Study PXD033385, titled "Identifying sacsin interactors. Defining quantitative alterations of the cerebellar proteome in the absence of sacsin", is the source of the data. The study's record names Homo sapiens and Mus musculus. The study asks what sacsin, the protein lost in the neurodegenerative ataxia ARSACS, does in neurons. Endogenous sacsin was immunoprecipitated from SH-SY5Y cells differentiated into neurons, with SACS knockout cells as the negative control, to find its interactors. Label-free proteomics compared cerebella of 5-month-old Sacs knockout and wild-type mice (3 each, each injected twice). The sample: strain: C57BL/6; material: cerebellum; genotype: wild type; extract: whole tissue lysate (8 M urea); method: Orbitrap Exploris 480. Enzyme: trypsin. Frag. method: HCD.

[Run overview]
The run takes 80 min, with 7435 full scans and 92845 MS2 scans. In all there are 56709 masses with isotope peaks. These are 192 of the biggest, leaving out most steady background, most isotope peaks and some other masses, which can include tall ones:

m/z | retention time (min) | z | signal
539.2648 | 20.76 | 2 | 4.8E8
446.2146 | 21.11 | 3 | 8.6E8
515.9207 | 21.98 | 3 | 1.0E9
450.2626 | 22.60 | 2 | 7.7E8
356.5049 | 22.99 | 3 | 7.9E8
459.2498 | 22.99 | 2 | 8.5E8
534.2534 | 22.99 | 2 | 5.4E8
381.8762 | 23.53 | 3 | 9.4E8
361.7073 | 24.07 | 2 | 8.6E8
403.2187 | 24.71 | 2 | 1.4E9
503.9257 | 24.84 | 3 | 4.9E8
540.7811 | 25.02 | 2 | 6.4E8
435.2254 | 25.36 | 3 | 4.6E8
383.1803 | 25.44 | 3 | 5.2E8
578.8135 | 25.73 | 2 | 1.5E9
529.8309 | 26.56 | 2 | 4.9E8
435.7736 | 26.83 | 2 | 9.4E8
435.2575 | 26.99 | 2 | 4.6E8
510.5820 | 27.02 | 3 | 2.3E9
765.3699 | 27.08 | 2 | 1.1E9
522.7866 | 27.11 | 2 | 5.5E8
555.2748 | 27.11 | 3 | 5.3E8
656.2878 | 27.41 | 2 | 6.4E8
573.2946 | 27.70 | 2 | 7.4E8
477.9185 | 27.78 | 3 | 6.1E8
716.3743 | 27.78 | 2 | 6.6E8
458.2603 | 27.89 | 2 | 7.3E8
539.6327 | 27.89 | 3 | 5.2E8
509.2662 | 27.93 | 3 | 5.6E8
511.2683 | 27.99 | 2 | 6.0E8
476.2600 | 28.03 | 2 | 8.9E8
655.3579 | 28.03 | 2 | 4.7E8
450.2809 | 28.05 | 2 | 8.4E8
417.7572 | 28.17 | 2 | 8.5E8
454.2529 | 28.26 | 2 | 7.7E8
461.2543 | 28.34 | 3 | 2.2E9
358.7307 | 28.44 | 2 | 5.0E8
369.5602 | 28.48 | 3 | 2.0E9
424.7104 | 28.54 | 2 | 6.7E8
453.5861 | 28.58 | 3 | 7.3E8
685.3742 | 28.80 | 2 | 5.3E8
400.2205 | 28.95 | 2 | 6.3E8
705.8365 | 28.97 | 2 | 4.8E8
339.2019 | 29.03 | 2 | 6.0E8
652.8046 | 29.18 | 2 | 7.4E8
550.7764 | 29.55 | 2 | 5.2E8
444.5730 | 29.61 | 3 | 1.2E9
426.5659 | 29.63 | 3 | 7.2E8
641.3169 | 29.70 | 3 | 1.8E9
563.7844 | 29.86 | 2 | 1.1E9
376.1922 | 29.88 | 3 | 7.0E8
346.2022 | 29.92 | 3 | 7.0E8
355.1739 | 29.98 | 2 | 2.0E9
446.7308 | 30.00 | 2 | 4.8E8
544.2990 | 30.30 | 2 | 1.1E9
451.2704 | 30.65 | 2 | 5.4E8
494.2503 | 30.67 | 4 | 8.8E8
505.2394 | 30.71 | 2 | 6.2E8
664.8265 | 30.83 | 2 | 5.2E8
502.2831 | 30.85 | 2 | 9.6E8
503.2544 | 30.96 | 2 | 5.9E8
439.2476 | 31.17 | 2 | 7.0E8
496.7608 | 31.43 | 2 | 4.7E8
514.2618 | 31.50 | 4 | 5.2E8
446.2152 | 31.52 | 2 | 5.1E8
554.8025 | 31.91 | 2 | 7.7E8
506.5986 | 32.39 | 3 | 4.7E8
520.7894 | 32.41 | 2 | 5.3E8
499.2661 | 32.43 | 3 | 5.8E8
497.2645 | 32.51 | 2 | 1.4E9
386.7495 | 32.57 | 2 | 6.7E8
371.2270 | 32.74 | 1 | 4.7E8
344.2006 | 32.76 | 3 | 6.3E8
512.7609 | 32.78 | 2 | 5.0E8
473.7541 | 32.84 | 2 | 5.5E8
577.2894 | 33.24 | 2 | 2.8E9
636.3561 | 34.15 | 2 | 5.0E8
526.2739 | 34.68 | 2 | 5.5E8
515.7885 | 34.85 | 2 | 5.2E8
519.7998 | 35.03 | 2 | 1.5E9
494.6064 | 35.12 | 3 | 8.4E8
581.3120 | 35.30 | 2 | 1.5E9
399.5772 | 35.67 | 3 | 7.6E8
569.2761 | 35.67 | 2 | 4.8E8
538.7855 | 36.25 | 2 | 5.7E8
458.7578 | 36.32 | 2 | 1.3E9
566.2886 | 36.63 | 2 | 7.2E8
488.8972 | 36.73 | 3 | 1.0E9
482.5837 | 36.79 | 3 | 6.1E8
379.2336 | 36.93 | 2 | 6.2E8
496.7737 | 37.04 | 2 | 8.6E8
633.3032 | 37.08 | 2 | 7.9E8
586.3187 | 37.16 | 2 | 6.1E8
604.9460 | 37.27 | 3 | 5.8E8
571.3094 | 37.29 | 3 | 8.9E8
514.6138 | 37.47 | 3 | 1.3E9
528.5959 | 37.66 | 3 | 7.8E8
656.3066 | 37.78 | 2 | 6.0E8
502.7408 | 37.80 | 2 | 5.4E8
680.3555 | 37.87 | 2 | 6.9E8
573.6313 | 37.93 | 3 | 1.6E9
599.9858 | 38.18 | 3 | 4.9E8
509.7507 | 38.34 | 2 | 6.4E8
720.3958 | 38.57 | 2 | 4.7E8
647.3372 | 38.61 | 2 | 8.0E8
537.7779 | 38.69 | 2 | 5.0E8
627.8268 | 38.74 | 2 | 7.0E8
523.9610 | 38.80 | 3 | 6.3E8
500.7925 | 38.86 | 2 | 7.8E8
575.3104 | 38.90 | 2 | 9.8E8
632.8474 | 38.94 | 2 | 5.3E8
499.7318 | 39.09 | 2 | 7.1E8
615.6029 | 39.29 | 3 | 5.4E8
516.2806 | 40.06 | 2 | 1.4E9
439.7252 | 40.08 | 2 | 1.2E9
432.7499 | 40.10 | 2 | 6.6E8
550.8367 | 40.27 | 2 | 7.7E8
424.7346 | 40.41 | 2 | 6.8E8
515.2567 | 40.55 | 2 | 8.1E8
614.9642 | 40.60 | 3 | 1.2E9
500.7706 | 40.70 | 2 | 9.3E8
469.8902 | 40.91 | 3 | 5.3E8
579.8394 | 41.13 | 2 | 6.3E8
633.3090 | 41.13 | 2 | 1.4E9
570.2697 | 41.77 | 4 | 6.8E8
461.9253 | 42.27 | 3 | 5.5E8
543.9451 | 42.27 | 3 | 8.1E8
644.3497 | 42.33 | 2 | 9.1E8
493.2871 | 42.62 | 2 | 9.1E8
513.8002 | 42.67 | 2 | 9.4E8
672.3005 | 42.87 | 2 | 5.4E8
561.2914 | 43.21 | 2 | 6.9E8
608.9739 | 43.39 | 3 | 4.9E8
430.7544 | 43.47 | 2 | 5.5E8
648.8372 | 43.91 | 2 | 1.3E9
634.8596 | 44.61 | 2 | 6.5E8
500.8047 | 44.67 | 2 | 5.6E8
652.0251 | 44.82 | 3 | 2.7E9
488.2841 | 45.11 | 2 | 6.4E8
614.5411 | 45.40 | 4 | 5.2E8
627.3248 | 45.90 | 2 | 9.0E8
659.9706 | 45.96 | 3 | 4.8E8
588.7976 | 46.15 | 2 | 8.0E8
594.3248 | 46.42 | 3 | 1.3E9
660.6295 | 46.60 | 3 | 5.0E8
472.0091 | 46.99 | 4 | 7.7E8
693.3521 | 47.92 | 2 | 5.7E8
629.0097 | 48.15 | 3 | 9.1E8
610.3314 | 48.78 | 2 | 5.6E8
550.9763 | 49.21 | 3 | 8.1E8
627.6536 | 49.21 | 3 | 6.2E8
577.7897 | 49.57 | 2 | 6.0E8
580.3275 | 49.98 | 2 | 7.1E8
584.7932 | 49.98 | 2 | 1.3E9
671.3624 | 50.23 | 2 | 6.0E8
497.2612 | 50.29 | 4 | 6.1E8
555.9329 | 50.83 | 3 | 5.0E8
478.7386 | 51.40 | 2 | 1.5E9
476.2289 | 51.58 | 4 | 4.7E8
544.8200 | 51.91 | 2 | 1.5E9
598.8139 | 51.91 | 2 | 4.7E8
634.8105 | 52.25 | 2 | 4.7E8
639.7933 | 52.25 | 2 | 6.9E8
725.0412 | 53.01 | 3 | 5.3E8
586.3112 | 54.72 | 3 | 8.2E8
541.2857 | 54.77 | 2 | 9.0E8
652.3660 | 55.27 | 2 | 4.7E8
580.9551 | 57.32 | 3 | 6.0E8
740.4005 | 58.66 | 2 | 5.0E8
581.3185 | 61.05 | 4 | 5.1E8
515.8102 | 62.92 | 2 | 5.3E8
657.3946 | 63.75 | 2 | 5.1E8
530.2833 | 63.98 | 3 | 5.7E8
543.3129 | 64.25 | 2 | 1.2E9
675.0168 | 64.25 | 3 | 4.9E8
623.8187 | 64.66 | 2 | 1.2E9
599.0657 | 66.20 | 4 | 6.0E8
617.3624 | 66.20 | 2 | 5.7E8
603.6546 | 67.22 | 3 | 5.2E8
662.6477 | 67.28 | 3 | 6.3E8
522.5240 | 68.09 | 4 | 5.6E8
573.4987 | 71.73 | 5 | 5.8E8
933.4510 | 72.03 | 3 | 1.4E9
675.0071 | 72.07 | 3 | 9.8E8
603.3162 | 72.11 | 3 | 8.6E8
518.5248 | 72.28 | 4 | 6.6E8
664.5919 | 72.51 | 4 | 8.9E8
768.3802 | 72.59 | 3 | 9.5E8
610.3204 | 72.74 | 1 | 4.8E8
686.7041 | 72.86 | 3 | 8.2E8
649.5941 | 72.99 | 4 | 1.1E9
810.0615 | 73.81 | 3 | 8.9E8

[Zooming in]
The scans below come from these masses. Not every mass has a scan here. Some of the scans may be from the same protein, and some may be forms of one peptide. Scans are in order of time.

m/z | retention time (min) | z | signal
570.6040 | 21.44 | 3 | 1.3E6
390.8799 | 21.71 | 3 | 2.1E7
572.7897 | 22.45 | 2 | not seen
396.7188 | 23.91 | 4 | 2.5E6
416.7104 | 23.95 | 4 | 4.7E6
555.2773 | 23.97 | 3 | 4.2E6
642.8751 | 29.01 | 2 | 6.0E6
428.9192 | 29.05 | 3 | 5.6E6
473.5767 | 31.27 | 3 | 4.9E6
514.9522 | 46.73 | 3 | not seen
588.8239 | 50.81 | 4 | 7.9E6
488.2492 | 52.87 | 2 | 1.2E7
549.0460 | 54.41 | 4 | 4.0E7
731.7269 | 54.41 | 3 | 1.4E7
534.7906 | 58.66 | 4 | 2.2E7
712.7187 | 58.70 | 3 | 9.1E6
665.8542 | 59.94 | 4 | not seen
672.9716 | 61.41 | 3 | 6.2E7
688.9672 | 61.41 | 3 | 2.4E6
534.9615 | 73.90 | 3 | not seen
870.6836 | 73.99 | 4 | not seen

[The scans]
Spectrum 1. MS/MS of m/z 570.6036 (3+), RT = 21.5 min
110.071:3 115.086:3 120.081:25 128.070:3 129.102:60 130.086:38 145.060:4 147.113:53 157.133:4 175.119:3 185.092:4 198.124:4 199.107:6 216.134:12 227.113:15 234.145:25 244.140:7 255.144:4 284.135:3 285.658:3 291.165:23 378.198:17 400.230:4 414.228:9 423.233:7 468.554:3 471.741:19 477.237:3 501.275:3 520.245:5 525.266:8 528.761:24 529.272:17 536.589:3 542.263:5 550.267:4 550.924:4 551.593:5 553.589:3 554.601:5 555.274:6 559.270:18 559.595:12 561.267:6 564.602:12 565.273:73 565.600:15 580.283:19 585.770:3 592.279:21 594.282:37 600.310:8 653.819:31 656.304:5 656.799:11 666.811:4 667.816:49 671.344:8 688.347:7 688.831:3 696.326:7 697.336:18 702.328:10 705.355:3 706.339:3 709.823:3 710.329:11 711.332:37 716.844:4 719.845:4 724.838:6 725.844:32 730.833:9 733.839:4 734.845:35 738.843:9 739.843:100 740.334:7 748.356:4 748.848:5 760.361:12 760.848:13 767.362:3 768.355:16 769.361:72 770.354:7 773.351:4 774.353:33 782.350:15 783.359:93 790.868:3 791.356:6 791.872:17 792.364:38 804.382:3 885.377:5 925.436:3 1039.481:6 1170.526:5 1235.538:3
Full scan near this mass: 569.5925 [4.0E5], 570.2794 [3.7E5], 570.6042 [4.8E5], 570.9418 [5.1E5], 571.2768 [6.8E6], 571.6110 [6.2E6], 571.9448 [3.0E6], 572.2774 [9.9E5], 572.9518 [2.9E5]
Peaks accounted for: y1 at 147.113; y2 at 234.145; y3 at 291.165; y4 at 378.198; y5 at 525.266; y14++ at 733.839; b2 at 244.140; b4 at 400.230; b5 at 529.272; b6 at 600.310; b7 at 671.344; b8++ at 414.228; b12++ at 666.811; b13++ at 710.329; b14++ at 738.843; b15++ at 782.350; y1-H2O at 129.102; y1-NH3 at 130.086; y2-H2O at 216.134; y13-H2O++ at 696.326; y14-H2O++ at 724.838; b2-NH3 at 227.113; b3-NH3 at 284.135; b15-H2O++ at 773.351; a5 at 501.275; prec-H2O+++ at 564.602; imm(F) at 120.081
Best match: SRGVEAARD[-18.0106]NM[+15.9949]FSGSK - unlikely, 20%; else SRGVEAARDNM[+15.9949]FS[-18.0106]GSK - unlikely, 10%
Too few site-determining ions to place the modification firmly.
Source protein: Glucose-6-phosphate isomerase (Gpi, P06745), if the peptide is right

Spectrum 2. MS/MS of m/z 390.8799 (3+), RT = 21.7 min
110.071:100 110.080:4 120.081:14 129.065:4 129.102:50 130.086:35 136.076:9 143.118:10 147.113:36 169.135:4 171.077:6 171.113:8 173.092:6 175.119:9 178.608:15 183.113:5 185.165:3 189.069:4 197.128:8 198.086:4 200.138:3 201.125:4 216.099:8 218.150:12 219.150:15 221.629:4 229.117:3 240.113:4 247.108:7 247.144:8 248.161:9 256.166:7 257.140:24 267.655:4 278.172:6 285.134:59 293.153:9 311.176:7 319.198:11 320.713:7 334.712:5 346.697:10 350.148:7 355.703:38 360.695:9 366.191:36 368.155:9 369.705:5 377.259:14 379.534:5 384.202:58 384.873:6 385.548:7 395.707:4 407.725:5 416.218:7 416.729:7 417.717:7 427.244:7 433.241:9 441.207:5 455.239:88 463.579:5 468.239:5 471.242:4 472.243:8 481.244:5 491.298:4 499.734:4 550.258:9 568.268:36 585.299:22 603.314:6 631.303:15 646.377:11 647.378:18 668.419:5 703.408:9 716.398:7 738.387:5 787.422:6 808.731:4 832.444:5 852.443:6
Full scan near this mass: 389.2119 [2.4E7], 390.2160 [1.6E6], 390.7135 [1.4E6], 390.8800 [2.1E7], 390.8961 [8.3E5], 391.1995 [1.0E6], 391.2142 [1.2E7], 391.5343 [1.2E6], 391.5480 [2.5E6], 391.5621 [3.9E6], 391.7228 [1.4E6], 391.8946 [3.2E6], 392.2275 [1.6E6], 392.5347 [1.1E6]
Peaks accounted for: y1 at 147.113; y2 at 218.150; y3 at 319.198; y4 at 433.241; y6 at 603.314; y7 at 716.398; y8 at 787.422; b2 at 285.134; b3 at 384.202; b4 at 455.239; b7 at 738.387; b7++ at 369.705; b8 at 852.443; y1-H2O at 129.102; y1-NH3 at 130.086; y2-H2O at 200.138; y2-NH3 at 201.125; y4-NH3 at 416.218; y6-H2O at 585.299; y6-H2O++ at 293.153; b3-H2O at 366.191; b7-H2O++ at 360.695; b8-H2O++ at 417.717; b9-H2O++ at 468.239; a2 at 257.140; a4 at 427.244; prec-H2O+++ at 384.873; internal VA-CO at 143.118; internal ST[-18.0106] at 171.077; internal VA at 171.113; internal TA at 173.092; internal T[-18.0106]N at 198.086; internal NT at 216.099; internal FV-CO at 219.150; internal FV at 247.144; imm(H) at 110.071; imm(F) at 120.081
Best match: HFVALST[-18.0106]NTAK - possible, 60%; else HFVALS[-18.0106]TNTAK - unlikely, 30%
Too few site-determining ions to place the modification firmly.
Source protein: Glucose-6-phosphate isomerase (Gpi, P06745)

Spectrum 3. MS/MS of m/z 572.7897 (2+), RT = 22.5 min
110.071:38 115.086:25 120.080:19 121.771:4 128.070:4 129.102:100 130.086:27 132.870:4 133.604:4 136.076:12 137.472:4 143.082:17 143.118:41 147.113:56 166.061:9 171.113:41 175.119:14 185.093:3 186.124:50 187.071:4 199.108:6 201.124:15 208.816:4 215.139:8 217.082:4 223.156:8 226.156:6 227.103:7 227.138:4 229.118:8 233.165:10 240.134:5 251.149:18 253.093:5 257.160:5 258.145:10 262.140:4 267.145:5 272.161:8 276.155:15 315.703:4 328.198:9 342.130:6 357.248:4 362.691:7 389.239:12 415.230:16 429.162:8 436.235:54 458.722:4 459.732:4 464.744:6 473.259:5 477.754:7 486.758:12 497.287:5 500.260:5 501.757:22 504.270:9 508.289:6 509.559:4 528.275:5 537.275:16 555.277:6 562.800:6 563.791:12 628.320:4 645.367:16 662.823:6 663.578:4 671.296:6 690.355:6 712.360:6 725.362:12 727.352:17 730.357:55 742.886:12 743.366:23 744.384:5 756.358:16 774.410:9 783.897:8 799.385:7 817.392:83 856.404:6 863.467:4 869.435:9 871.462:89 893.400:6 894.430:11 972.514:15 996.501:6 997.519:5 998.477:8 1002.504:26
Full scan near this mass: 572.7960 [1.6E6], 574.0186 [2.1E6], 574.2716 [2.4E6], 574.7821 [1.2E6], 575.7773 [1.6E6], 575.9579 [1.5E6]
Peaks accounted for: y1 at 147.113; y2 at 276.155; y3 at 389.239; y4 at 504.270; y6 at 730.357; y7 at 817.392; y9 at 1002.504; y9++ at 501.757; y10++ at 537.275; b2 at 143.082; b4 at 328.198; b5 at 415.230; b8 at 756.358; b9 at 869.435; b10 at 998.477; y1-H2O at 129.102; y1-NH3 at 130.086; y2-H2O at 258.145; y7-H2O at 799.385; y10-H2O++ at 528.275; a2 at 115.086; prec-H2O++ at 563.791; internal AGK at 257.160; internal PED at 342.130; internal SPED at 429.162
Best match: AAGKSPEDLEK - probable, 90%
Source protein: Glucose-6-phosphate isomerase (Gpi, P06745)

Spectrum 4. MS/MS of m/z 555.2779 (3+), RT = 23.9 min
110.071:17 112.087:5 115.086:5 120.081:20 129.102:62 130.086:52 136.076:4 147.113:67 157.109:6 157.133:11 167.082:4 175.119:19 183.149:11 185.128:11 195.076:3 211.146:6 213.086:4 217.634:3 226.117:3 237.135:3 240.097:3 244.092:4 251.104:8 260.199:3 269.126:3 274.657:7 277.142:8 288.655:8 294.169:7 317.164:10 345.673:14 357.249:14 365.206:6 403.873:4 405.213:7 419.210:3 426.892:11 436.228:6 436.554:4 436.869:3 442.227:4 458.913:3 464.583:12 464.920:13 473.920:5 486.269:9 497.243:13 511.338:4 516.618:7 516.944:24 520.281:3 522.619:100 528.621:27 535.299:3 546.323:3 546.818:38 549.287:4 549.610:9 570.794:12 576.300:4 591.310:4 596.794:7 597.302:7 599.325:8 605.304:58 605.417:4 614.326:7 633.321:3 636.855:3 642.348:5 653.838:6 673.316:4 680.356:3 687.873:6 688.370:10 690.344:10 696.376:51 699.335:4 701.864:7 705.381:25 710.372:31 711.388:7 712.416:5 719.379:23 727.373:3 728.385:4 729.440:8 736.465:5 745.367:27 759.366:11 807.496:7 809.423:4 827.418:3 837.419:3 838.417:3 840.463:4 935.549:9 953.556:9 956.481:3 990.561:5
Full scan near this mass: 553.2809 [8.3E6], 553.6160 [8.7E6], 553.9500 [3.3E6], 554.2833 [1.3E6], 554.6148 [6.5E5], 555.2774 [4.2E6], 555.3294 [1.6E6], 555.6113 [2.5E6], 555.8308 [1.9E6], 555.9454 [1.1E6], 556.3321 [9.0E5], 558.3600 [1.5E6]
Peaks accounted for: y1 at 147.113; y2 at 260.199; y3 at 357.249; y5 at 680.356; y6 at 827.418; b2 at 294.169; b3 at 365.206; b5 at 576.300; b5++ at 288.655; b6 at 633.321; b6++ at 317.164; b7 at 690.344; b7++ at 345.673; b8 at 837.419; b8++ at 419.210; b10++ at 570.794; b13++ at 759.366; y1-H2O at 129.102; y1-NH3 at 130.086; y6-H3PO4 at 729.440; y6-H2O++ at 405.213; y7-H2O at 956.481; y9-H3PO4 at 990.561; y12-H3PO4++ at 636.855; b2-NH3 at 277.142; b7-NH3 at 673.316; b11-H3PO4++ at 605.304; b12-H3PO4++ at 653.838; b13-H3PO4++ at 710.372; prec-H3PO4+++ at 522.619; prec-NH3+++ at 549.610; internal PI-CO at 183.149; internal PI at 211.146; internal PNG at 269.126; imm(H) at 110.071; imm(R-NH3) at 112.087; imm(F) at 120.081; b8 M+1 at 838.417
Best match: HRAPNGGFFRS[+79.9663]PIK - confident, 99%
Source protein: Glutamate receptor ionotropic, delta-2 (Grid2, Q61625)

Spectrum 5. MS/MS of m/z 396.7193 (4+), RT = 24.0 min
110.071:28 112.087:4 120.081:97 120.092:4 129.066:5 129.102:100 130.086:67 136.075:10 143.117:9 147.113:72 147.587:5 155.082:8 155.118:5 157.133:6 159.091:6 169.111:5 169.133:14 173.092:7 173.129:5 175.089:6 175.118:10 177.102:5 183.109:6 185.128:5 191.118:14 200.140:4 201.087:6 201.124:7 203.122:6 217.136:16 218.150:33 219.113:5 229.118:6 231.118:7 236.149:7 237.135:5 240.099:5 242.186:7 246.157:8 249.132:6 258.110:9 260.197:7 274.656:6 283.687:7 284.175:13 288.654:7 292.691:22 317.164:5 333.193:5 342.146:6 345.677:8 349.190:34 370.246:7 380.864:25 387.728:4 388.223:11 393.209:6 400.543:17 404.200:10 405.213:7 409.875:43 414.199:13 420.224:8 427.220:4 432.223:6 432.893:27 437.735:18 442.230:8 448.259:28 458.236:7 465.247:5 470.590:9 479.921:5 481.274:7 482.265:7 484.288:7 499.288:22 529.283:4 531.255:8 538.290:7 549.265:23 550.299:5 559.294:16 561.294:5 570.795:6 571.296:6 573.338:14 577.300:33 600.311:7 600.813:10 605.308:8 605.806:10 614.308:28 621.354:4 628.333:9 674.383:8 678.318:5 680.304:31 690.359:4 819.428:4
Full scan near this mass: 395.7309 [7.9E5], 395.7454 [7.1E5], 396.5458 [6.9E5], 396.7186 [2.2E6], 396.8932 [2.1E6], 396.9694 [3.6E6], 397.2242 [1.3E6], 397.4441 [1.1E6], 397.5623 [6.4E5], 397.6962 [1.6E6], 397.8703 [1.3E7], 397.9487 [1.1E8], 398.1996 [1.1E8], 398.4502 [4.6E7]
Compared with scan 4, this peptide measures about 79.96 Da lighter. The peaks in common include scan 4's b5++, b6++, b7++, b10++, y1 and y2.
Peaks accounted for: y1 at 147.113; y2 at 260.197; b2++ at 147.587; b3++ at 183.109; b5++ at 288.654; b6++ at 317.164; b7++ at 345.677; b10++ at 570.795; b10+++ at 380.864; b11++ at 614.308; b11+++ at 409.875; b12+++ at 442.230; b13+++ at 479.921; y1-H2O at 129.102; y1-NH3 at 130.086; b11-H2O++ at 605.308; imm(H) at 110.071; imm(R-NH3) at 112.087; imm(F) at 120.081; b10++ M+1 at 571.296; b11-H2O++ M+1 at 605.806
Best match: HRAPNGGFFRSPIK - confident, 99%
Source protein: Glutamate receptor ionotropic, delta-2 (Grid2, Q61625)
Probably mixed in: LKQEIEVMAK (3+, m/z 396.89): y2 at 218.150; b2 at 242.186; y3 at 349.190; b3 at 370.246; y4 at 448.259; b4 at 499.288; y5 at 577.300; y7 at 819.428

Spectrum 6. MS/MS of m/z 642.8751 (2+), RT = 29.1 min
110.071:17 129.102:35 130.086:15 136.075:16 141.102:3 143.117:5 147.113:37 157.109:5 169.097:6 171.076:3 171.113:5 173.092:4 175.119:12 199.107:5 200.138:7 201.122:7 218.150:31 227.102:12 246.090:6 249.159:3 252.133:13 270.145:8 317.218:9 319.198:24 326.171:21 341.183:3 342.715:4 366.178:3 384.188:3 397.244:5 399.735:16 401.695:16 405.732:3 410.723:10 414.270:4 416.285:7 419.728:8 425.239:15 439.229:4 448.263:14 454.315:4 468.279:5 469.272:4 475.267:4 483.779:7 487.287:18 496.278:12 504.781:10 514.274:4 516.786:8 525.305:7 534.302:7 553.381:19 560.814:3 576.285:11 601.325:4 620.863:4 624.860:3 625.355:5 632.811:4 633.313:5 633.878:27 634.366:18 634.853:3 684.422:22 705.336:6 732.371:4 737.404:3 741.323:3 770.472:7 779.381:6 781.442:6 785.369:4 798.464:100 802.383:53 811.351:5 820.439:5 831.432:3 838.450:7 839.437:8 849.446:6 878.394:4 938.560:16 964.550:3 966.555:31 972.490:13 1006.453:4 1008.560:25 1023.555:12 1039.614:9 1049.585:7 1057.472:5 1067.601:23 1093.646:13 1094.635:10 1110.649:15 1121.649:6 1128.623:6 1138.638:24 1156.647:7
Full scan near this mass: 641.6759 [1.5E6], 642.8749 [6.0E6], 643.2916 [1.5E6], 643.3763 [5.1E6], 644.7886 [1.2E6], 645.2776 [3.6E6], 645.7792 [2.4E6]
Peaks accounted for: y1 at 147.113; y2 at 218.150; y3 at 319.198; y5 at 487.287; y6 at 601.325; y7 at 732.371; y8 at 831.432; b4 at 454.315; b5 at 553.381; b6 at 684.422; b6++ at 342.715; b7 at 798.464; b7++ at 399.735; b8++ at 448.263; b9 at 966.555; b9++ at 483.779; b10 at 1067.601; b10++ at 534.302; b11 at 1138.638; y1-H2O at 129.102; y1-NH3 at 130.086; y2-H2O at 200.138; y2-NH3 at 201.122; y5-H2O at 469.272; b7-NH3 at 781.442; b9-NH3++ at 475.267; b10-H2O at 1049.585; b10-H2O++ at 525.305; b11-H2O++ at 560.814; a7 at 770.472; a9 at 938.560; a10 at 1039.614; a11 at 1110.649; prec-H2O++ at 633.878; prec-NH3++ at 634.366; internal PA-CO at 141.102; internal PA at 169.097; internal AT at 173.092; internal MN at 246.090; internal PAT-H2O at 252.133; internal PAT at 270.145; internal PATA at 341.183; internal NPAT at 384.188
Best match: RAILVMNPATAK - confident, 99%
Source protein: Glutamate receptor ionotropic, delta-2 (Grid2, Q61625)

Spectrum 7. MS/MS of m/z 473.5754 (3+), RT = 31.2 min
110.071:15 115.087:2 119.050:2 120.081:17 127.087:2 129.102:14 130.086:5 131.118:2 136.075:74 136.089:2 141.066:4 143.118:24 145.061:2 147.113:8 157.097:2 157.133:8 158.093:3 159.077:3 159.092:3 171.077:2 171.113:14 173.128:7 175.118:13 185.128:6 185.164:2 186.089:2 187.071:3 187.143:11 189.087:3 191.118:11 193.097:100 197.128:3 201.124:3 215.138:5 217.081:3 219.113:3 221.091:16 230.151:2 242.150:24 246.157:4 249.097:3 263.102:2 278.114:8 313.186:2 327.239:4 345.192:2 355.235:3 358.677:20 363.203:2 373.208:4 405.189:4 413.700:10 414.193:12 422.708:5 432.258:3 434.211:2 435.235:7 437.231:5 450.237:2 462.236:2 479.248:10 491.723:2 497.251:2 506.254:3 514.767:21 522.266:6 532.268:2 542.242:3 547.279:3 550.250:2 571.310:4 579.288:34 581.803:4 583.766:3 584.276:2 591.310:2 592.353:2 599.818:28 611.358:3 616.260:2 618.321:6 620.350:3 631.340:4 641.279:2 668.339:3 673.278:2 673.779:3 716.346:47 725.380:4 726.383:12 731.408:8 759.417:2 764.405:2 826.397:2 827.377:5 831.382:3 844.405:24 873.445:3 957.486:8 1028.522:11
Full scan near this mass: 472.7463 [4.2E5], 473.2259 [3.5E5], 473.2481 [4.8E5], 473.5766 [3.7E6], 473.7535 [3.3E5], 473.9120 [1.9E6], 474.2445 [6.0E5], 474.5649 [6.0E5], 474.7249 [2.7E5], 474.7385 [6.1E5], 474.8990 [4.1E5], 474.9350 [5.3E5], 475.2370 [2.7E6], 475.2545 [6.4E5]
Peaks accounted for: y1 at 175.118; y3 at 435.235; y4 at 522.266; y5 at 579.288; y6 at 716.346; y6++ at 358.677; y7 at 844.405; y7++ at 422.708; y8 at 957.486; y8++ at 479.248; y9 at 1028.522; y9++ at 514.767; y10++ at 571.310; y11++ at 599.818; b2 at 221.091; b3 at 278.114; b5 at 462.236; y1-NH3 at 158.093; y7-H2O at 826.397; y7-NH3 at 827.377; y7-H2O++ at 413.700; y7-NH3++ at 414.193; y9-NH3++ at 506.254; y11-NH3++ at 591.310; b11-H2O++ at 532.268; a2 at 193.097; internal GI-CO at 143.118; internal GS at 145.061; internal IA-CO at 157.133; internal GI at 171.113; internal IA at 185.128; internal LQ at 242.150; internal ALQ at 313.186; internal GIAL at 355.235; imm(H) at 110.071; imm(Y) at 136.075
Best match: GYGIALQHGSPYR - confident, 99%
Source protein: Glutamate receptor ionotropic, delta-2 (Grid2, Q61625) (or a close relative)

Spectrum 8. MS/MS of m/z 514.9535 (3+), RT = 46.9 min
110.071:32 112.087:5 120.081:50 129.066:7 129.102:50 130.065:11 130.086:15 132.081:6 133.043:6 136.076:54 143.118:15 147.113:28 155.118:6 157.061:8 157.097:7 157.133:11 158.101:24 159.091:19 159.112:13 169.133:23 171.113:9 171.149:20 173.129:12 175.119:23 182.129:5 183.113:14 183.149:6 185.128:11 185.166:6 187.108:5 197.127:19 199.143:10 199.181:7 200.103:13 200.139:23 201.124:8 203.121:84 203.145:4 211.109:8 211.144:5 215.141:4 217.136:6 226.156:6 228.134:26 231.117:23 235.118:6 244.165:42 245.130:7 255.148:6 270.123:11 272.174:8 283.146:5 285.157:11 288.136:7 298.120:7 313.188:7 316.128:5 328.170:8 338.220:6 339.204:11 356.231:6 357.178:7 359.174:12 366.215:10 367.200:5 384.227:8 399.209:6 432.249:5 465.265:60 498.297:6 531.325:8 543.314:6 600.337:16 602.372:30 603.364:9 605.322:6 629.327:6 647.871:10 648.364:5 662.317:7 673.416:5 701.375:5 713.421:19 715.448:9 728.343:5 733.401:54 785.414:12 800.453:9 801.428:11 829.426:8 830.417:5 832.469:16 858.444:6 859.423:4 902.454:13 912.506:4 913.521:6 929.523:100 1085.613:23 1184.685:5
Peaks accounted for: y1 at 147.113; y4 at 531.325; y6 at 733.401; y7 at 832.469; y8 at 929.523; y8++ at 465.265; y10 at 1085.613; y10++ at 543.314; y11 at 1184.685; b2 at 231.117; b3 at 359.174; y1-H2O at 129.102; y1-NH3 at 130.086; y12-H2O++ at 647.871; y12-NH3++ at 648.364; a2 at 203.121; internal QVG at 285.157; internal PVM at 328.170; internal VQVG at 384.227; imm(R-NH3) at 112.087
Best match: MVQVGVPVMAIRDK - confident, 99%
Source protein: WASH complex subunit 3 (Washc3, Q9CR27)

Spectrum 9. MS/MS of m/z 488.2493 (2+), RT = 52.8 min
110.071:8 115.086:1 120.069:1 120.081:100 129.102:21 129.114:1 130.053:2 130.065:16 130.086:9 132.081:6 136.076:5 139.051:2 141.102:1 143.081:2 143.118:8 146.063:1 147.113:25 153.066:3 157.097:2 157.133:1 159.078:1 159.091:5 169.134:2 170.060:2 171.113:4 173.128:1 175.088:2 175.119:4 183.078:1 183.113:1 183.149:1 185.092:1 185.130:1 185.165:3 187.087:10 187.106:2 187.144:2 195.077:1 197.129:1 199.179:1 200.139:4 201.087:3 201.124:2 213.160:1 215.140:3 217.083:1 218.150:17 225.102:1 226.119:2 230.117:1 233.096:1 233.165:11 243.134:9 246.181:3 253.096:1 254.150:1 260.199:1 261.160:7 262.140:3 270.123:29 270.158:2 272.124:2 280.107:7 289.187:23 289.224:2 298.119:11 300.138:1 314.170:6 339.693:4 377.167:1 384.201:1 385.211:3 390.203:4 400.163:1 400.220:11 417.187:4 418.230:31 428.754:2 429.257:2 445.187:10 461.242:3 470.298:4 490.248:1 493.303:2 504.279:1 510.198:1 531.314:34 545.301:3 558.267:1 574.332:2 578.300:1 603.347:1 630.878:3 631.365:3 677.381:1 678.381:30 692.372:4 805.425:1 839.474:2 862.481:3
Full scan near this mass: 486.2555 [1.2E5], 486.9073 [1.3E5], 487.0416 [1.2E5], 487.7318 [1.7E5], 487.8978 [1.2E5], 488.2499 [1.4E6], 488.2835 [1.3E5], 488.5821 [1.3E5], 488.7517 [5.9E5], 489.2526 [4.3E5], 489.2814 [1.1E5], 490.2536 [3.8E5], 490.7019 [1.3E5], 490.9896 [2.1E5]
Peaks accounted for: y1 at 147.113; y2 at 218.150; y3 at 289.187; y4 at 418.230; y5 at 531.314; y6 at 678.381; y6++ at 339.693; b2 at 298.119; b3 at 445.187; b4 at 558.267; y1-H2O at 129.102; y1-NH3 at 130.086; y2-H2O at 200.139; y2-NH3 at 201.124; y4-H2O at 400.220; b2-H2O at 280.107; a2 at 270.123; internal AA-CO at 115.086; internal AA at 143.081; internal EA-H2O at 183.078; internal EA at 201.087; internal LE-CO at 215.140; internal FL-CO at 233.165; internal LE at 243.134; internal FL at 261.160; internal EAA at 272.124; internal LEA at 314.170; internal LEAA at 385.211; internal FLE at 390.203; internal FLEA at 461.242; imm(F) at 120.081; imm(W) at 159.091
Best match: [-18.0106]-EWFLEAAK - likely, 75%
Source protein: Glucose-6-phosphate isomerase (Gpi, P06745), if the peptide is right

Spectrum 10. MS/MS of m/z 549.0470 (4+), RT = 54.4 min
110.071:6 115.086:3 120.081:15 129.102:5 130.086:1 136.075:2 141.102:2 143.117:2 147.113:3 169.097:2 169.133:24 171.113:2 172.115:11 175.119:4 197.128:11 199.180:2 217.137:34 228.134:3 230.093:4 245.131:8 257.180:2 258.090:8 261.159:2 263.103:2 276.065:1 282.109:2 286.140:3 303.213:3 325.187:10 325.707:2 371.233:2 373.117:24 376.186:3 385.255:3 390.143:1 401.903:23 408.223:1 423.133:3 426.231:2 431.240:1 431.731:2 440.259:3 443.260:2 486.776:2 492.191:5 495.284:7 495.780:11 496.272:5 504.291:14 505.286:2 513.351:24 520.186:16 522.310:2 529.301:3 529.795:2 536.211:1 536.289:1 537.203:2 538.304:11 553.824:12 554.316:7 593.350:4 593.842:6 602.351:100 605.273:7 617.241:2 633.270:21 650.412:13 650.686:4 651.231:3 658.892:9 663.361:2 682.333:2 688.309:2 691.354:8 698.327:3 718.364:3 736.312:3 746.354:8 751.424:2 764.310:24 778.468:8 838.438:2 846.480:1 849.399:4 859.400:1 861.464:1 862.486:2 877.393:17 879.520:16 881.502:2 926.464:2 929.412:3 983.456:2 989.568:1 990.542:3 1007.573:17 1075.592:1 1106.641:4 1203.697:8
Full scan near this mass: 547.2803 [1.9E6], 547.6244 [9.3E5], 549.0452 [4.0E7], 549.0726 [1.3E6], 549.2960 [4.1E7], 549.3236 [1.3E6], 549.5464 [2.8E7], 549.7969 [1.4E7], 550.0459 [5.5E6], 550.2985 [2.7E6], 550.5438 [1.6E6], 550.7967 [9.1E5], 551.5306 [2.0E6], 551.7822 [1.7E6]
Peaks accounted for: y1 at 147.113; y2 at 303.213; y4 at 513.351; y4++ at 257.180; y5 at 650.412; y5++ at 325.707; y6 at 778.468; y7 at 879.520; y7++ at 440.259; y8 at 1007.573; y8++ at 504.291; y9 at 1106.641; y9++ at 553.824; y10 at 1203.697; y10++ at 602.351; y10+++ at 401.903; y11++ at 658.892; y14++ at 846.480; b2 at 245.131; b5 at 617.241; b6 at 764.310; b7 at 877.393; y1-H2O at 129.102; y1-NH3 at 130.086; y7-NH3 at 862.486; y8-H2O at 989.568; y8-NH3 at 990.542; y8-H2O++ at 495.284; y8-NH3++ at 495.780; y10-H2O++ at 593.350; y10-NH3++ at 593.842; a2 at 217.137; a6 at 736.312; a7 at 849.399; internal PV-CO at 169.133; internal PV at 197.128; internal VQ at 228.134; internal PC[+57.0215] at 258.090; internal FL at 261.159; internal DF at 263.103; internal C[+57.0215]D at 276.065; internal PVQ at 325.187; internal PC[+57.0215]D at 373.117; internal DFL at 376.186; internal C[+57.0215]DF at 423.133; internal PVQT at 426.231; internal PC[+57.0215]DF at 520.186; internal PC[+57.0215]DFL at 633.270; internal PVQTQH at 691.354; internal PC[+57.0215]DFLI at 746.354; imm(H) at 110.071; imm(F) at 120.081
Best match: MIPC[+57.0215]DFLIPVQTQHPIRK - confident, 99%
Source protein: Glucose-6-phosphate isomerase (Gpi, P06745)

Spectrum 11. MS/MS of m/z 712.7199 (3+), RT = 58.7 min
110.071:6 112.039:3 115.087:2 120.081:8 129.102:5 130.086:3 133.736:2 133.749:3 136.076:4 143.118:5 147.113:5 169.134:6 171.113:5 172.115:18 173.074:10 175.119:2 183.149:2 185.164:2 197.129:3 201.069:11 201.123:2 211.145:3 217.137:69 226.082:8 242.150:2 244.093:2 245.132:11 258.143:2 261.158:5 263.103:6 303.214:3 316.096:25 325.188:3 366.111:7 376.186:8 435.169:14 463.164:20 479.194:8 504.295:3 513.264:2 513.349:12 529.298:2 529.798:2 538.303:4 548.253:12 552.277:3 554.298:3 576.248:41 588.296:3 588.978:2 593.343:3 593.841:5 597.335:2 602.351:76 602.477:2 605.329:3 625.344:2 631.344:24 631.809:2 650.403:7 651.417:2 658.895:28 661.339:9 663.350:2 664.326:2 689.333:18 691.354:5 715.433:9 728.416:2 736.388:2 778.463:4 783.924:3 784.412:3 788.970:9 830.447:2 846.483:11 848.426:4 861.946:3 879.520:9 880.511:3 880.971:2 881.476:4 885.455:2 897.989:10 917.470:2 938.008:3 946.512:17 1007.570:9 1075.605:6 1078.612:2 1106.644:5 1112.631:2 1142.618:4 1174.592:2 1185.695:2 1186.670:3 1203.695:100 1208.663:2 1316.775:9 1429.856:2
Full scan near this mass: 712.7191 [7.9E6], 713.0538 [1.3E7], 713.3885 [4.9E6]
Relative to scan 10, this peptide measures about 57.02 Da lighter. The peaks in common include that scan's y7, y8, y8++, y9, y10, y10++, y11++ and y14++.
Peaks accounted for: y1 at 147.113; y2 at 303.214; y4 at 513.349; y5 at 650.403; y6 at 778.463; y7 at 879.520; y8 at 1007.570; y8++ at 504.295; y9 at 1106.644; y10 at 1203.695; y10++ at 602.351; y11 at 1316.775; y11++ at 658.895; y12 at 1429.856; y12++ at 715.433; y13++ at 788.970; y14++ at 846.483; y15++ at 897.989; y16++ at 946.512; y16+++ at 631.344; b2 at 245.132; b16++ at 917.470; y1-H2O at 129.102; y1-NH3 at 130.086; y10-H2O at 1185.695; y10-NH3 at 1186.670; y10-H2O++ at 593.343; y10-NH3++ at 593.841; y16-NH3++ at 938.008; a2 at 217.137; internal PV-CO at 169.134; internal PC-CO at 173.074; internal IP-CO at 183.149; internal PV at 197.129; internal PC at 201.069; internal IP at 211.145; internal FL at 261.158; internal DF at 263.103; internal PCD at 316.096; internal PVQ at 325.188; internal CDF at 366.111; internal DFL at 376.186; internal PCDF at 463.164; internal CDFL at 479.194; internal PCDFL at 576.248; internal PCDFLI at 689.333; internal PVQTQH at 691.354; imm(H) at 110.071; imm(F) at 120.081
Best match: MIPCDFLIPVQTQHPIRK - confident, 99%
Source protein: Glucose-6-phosphate isomerase (Gpi, P06745)

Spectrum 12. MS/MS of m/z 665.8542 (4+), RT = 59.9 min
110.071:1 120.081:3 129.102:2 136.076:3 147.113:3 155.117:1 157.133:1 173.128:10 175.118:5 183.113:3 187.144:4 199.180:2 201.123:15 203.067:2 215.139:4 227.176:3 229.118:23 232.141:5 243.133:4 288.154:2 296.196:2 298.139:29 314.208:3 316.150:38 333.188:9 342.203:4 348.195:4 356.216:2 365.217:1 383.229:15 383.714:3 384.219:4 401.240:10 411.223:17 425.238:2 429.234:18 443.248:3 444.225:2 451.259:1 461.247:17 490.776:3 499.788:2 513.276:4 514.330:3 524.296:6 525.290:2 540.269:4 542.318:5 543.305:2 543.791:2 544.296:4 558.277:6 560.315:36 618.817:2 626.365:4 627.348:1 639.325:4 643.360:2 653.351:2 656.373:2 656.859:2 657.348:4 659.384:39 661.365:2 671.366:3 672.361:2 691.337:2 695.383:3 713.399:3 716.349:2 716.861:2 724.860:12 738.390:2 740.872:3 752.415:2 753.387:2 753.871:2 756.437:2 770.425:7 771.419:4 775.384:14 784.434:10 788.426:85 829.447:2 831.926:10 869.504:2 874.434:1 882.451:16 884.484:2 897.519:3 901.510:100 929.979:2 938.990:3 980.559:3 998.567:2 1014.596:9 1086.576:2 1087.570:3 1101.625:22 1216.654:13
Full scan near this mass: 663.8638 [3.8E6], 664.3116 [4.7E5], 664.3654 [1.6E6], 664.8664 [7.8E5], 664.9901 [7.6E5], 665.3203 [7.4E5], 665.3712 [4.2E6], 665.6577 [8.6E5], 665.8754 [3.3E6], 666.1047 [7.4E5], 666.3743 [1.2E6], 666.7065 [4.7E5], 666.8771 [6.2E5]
Peaks accounted for: y1 at 175.118; y6 at 738.390; y10++ at 618.817; y12++ at 724.860; y13++ at 775.384; y14++ at 831.926; y15++ at 882.451; y16++ at 938.990; b5 at 513.276; b6 at 626.365; b7 at 713.399; b8 at 784.434; b9 at 897.519; b10 at 998.567; b10++ at 499.788; b23+++ at 829.447; y12-NH3++ at 716.349; y16-H2O++ at 929.979; b7-H2O at 695.383; b7-H2O++ at 348.195; b8-H2O++ at 383.714; b10-H2O at 980.559; b10-H2O++ at 490.776; a8 at 756.437; prec-H2O++++ at 661.365; imm(F) at 120.081
Best match: RADIGISALTITPDRENVVDFTTR - probable, 90%
Source protein: Glutamate receptor ionotropic, delta-2 (Grid2, Q61625)
Probably mixed in: IDSILEVVQTGR (2+, m/z 665.37): b2 at 229.118; y2 at 232.141; b3 at 316.150; y3 at 333.188; b4 at 429.234; y4 at 461.247; b5 at 542.318; y5 at 560.315; y6 at 659.384; b6 at 671.366; y7 at 788.426; b8 at 869.504; y8 at 901.510; y9 at 1014.596; y10 at 1101.625; y11 at 1216.654

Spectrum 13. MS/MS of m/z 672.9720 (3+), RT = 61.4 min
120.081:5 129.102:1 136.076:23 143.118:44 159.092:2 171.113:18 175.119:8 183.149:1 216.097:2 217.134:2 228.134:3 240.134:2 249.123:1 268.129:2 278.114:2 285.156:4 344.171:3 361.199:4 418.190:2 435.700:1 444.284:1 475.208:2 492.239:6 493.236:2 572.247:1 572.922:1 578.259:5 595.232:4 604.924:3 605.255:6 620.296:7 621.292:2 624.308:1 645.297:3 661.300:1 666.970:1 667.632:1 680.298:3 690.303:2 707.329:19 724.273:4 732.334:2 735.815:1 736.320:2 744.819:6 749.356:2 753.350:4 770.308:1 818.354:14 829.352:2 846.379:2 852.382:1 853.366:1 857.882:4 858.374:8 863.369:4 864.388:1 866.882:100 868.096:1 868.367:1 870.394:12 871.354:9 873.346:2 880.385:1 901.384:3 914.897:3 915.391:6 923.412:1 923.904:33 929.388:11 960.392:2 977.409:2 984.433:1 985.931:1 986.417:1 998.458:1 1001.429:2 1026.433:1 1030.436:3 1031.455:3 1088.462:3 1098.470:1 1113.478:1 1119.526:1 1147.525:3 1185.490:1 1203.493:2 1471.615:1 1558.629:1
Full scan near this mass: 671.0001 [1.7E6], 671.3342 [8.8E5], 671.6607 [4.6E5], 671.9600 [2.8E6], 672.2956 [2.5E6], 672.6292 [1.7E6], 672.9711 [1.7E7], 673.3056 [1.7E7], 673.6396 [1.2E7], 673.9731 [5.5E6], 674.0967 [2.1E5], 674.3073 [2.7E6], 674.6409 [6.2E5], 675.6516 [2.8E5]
Peaks accounted for: y1 at 175.119; y2 at 361.199; y3 at 492.239; y4 at 620.296; y5 at 707.329; y6 at 870.394; y6++ at 435.700; y7 at 1001.429; y8 at 1088.462; y9 at 1203.493; y10++ at 680.298; y11++ at 744.819; y12++ at 818.354; y13++ at 866.882; y13+++ at 578.259; y14++ at 923.904; b2 at 171.113; b3 at 285.156; b10 at 1147.525; y2-NH3 at 344.171; y3-NH3 at 475.208; y5-NH3 at 690.303; y6-H2O at 852.382; y6-NH3 at 853.366; y9-H2O at 1185.490; y11-NH3 at 1471.615; y11-H2O++ at 735.815; y13-H2O++ at 857.882; y13-NH3++ at 858.374; y14-H2O++ at 914.897; y14-NH3++ at 915.391; b3-NH3 at 268.129; b9-H2O at 998.458; a2 at 143.118; a10 at 1119.526; prec-H2O+++ at 666.970; internal SQ at 216.097; internal LN at 228.134; internal PFERD at 645.297; internal PFERDS at 732.334; imm(F) at 120.081; imm(Y) at 136.076; imm(W) at 159.092; y11-H2O++ M+1 at 736.320
Best match: GLNPFERDSMYSQMWR - confident, 99%
Source protein: Glutamate receptor ionotropic, delta-2 (Grid2, Q61625)

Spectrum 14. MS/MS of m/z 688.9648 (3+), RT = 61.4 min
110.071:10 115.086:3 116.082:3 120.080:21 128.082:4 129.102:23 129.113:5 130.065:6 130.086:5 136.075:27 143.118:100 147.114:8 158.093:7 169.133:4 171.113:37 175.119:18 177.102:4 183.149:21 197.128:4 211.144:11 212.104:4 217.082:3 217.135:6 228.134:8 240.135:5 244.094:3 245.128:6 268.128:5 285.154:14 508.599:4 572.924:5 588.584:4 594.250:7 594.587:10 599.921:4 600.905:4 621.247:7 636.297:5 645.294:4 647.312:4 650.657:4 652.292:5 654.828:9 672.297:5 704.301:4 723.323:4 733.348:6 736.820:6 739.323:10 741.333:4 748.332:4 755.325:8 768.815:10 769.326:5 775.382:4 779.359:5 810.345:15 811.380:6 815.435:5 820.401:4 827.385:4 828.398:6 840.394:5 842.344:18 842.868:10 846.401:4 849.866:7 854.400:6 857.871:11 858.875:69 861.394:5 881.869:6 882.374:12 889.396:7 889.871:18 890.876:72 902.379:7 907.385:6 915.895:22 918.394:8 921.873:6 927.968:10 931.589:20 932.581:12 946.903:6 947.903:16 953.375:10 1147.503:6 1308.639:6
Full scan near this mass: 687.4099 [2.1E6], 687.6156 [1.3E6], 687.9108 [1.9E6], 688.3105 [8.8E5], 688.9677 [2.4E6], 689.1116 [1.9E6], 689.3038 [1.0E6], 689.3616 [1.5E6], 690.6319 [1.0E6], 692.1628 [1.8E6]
Relative to scan 13, this peptide measures about 47.98 Da heavier. Shared peaks include scan 13's b2, b3 and y1. Moved by the same mass, divided by the ion's charge: scan 13's y10++ to 704.301, y11++ to 768.815, y12++ to 842.344, y13++ to 890.876, y13+++ to 594.250.
Peaks accounted for: y1 at 175.119; y4 at 652.292; y5 at 739.323; y6 at 902.379; y10++ at 704.301; y11++ at 768.815; y12++ at 842.344; y13++ at 890.876; y13+++ at 594.250; y14++ at 947.903; b2 at 171.113; b3 at 285.154; y1-NH3 at 158.093; y10-CH4SO++ at 672.297; y11-CH4SO++ at 736.820; y12-CH4SO++ at 810.345; y13-CH4SO++ at 858.875; y13-H2O++ at 881.869; y13-NH3++ at 882.374; y14-CH4SO++ at 915.895; b3-NH3 at 268.128; a2 at 143.118; internal NP at 212.104; internal PF-CO at 217.135; internal LN at 228.134; internal PF at 245.128; imm(F) at 120.080; imm(R) at 129.113; imm(Y) at 136.075; y13+++ M+1 at 594.587
Best match: GLNPFERDSM[+15.9949]YSQMW[+31.9898]R - possible, 55%; else GLNPFERDSM[+15.9949]YSQM[+31.9898]WR - unlikely, 35%
Too few site-determining ions to place the modification firmly.
Source protein: Glutamate receptor ionotropic, delta-2 (Grid2, Q61625)

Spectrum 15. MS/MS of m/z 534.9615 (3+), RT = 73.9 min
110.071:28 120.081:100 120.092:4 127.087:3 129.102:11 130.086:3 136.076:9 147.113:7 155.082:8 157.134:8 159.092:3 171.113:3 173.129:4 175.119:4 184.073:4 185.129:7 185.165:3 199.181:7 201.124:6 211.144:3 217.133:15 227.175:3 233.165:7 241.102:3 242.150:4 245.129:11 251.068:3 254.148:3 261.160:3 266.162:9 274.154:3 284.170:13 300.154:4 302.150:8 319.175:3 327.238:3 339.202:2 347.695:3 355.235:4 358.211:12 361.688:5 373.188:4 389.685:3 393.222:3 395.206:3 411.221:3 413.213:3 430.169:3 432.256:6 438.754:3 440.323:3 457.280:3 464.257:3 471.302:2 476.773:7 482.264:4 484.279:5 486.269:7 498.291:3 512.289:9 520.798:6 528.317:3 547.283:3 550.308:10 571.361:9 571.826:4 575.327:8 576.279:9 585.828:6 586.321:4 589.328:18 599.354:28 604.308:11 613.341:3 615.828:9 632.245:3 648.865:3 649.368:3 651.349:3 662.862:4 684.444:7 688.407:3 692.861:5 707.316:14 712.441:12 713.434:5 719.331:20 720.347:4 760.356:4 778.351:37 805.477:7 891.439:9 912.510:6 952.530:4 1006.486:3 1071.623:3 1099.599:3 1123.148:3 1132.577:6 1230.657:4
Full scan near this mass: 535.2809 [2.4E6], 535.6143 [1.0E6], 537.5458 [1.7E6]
Peaks accounted for: y1 at 147.113; y2 at 284.170; y3 at 413.213; y4 at 576.279; y5 at 707.316; y6 at 778.351; y6++ at 389.685; y7 at 891.439; y10 at 1132.577; b2 at 245.129; b3 at 358.211; b4 at 471.302; b5 at 528.317; b6 at 599.354; b7 at 712.441; y1-H2O at 129.102; y1-NH3 at 130.086; y2-H2O at 266.162; y3-H2O at 395.206; y6-H2O at 760.356; a2 at 217.133; a6 at 571.361; a7 at 684.444; internal AL-CO at 157.134; internal LG at 171.113; internal AL at 185.129; internal IL-CO at 199.181; internal IL at 227.175; internal FI-CO at 233.165; internal LGA at 242.150; internal FI at 261.160; internal ILGA at 355.235; internal YEH at 430.169; imm(H) at 110.071; imm(F) at 120.081; imm(Y) at 136.076
Best match: PFILGALIAMYEHK - confident, 99%
Source protein: Glucose-6-phosphate isomerase (Gpi, P06745)

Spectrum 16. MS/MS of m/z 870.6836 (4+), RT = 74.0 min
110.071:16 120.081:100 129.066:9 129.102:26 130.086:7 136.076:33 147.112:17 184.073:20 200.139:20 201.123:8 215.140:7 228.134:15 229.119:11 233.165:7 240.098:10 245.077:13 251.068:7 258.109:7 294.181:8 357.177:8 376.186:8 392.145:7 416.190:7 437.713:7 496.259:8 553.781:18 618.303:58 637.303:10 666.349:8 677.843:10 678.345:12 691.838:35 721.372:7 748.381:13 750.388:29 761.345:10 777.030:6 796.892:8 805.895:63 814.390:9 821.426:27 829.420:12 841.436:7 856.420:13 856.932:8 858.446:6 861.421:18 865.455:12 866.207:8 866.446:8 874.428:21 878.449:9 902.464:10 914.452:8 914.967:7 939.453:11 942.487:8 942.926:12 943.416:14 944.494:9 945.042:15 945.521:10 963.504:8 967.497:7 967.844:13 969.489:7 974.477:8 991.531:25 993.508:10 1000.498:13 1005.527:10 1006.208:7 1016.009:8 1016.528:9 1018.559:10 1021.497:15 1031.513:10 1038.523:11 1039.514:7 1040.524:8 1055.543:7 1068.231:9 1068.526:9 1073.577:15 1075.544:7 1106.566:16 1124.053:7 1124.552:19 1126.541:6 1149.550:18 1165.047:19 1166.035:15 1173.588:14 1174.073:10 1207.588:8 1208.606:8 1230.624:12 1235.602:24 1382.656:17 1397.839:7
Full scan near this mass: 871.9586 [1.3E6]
Peaks accounted for: y1 at 147.112; y4 at 496.259; y6 at 666.349; y7 at 829.420; y8 at 942.487; y15++ at 914.967; y20++ at 1165.047; y20+++ at 777.030; b8 at 939.453; b9 at 1038.523; y1-H2O at 129.102; y1-NH3 at 130.086; b9-NH3 at 1021.497; imm(H) at 110.071; imm(F) at 120.081; imm(Y) at 136.076
Best match: KYQGFSIDVLDALSNYLGFNYEIYVAPDHK - probable, 90%
Source protein: Glutamate receptor ionotropic, delta-2 (Grid2, Q61625)

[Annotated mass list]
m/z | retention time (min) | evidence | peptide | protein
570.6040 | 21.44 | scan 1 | SRGVEAARD[-18.0106]NM[+15.9949]FSGSK (only a guess) | Gpi, if the peptide is right
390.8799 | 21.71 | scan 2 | HFVALST[-18.0106]NTAK (site uncertain) | Gpi
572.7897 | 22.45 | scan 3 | AAGKSPEDLEK | Gpi
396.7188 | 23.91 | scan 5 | HRAPNGGFFRSPIK | Grid2
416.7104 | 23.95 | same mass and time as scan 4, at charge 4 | HRAPNGGFFRS[+79.9663]PIK | Grid2
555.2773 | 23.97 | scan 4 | HRAPNGGFFRS[+79.9663]PIK | Grid2
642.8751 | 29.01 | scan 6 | RAILVMNPATAK | Grid2
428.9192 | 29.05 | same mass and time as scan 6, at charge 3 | RAILVMNPATAK | Grid2
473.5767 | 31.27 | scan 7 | GYGIALQHGSPYR | Grid2 (or a close relative)
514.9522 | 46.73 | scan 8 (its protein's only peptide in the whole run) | MVQVGVPVMAIRDK | Washc3 (rests on one peptide)
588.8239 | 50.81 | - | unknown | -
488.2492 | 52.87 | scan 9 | [-18.0106]-EWFLEAAK (uncertain) | Gpi, if the peptide is right
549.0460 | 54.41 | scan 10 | MIPC[+57.0215]DFLIPVQTQHPIRK | Gpi
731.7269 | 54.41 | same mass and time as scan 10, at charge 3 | MIPC[+57.0215]DFLIPVQTQHPIRK | Gpi
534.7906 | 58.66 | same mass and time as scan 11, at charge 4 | MIPCDFLIPVQTQHPIRK | Gpi
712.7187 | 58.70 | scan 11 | MIPCDFLIPVQTQHPIRK | Gpi
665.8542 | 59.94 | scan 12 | RADIGISALTITPDRENVVDFTTR | Grid2
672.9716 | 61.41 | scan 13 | GLNPFERDSMYSQMWR | Grid2
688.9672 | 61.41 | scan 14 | GLNPFERDSM[+15.9949]YSQMW[+31.9898]R (site uncertain) | Grid2
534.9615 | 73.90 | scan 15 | PFILGALIAMYEHK | Gpi
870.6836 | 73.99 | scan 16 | KYQGFSIDVLDALSNYLGFNYEIYVAPDHK | Grid2

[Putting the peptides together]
- Scans 2, 3, 10, 11 and 15: 4 peptides of Glucose-6-phosphate isomerase (Gpi, P06745). These scans cover residues 242-252, 401-418, 451-461 and 484-497 of its 558 residues. Scans 1 and 9 may belong here too.
- Scans 4, 5, 6, 7, 12, 13, 14 and 16: 6 peptides of Glutamate receptor ionotropic, delta-2 (Grid2, Q61625). These scans cover residues 229-240, 466-495, 516-539, 695-710, 769-781 and 967-980 of its 1007 residues. 1 of the peptides could also come from a close relative.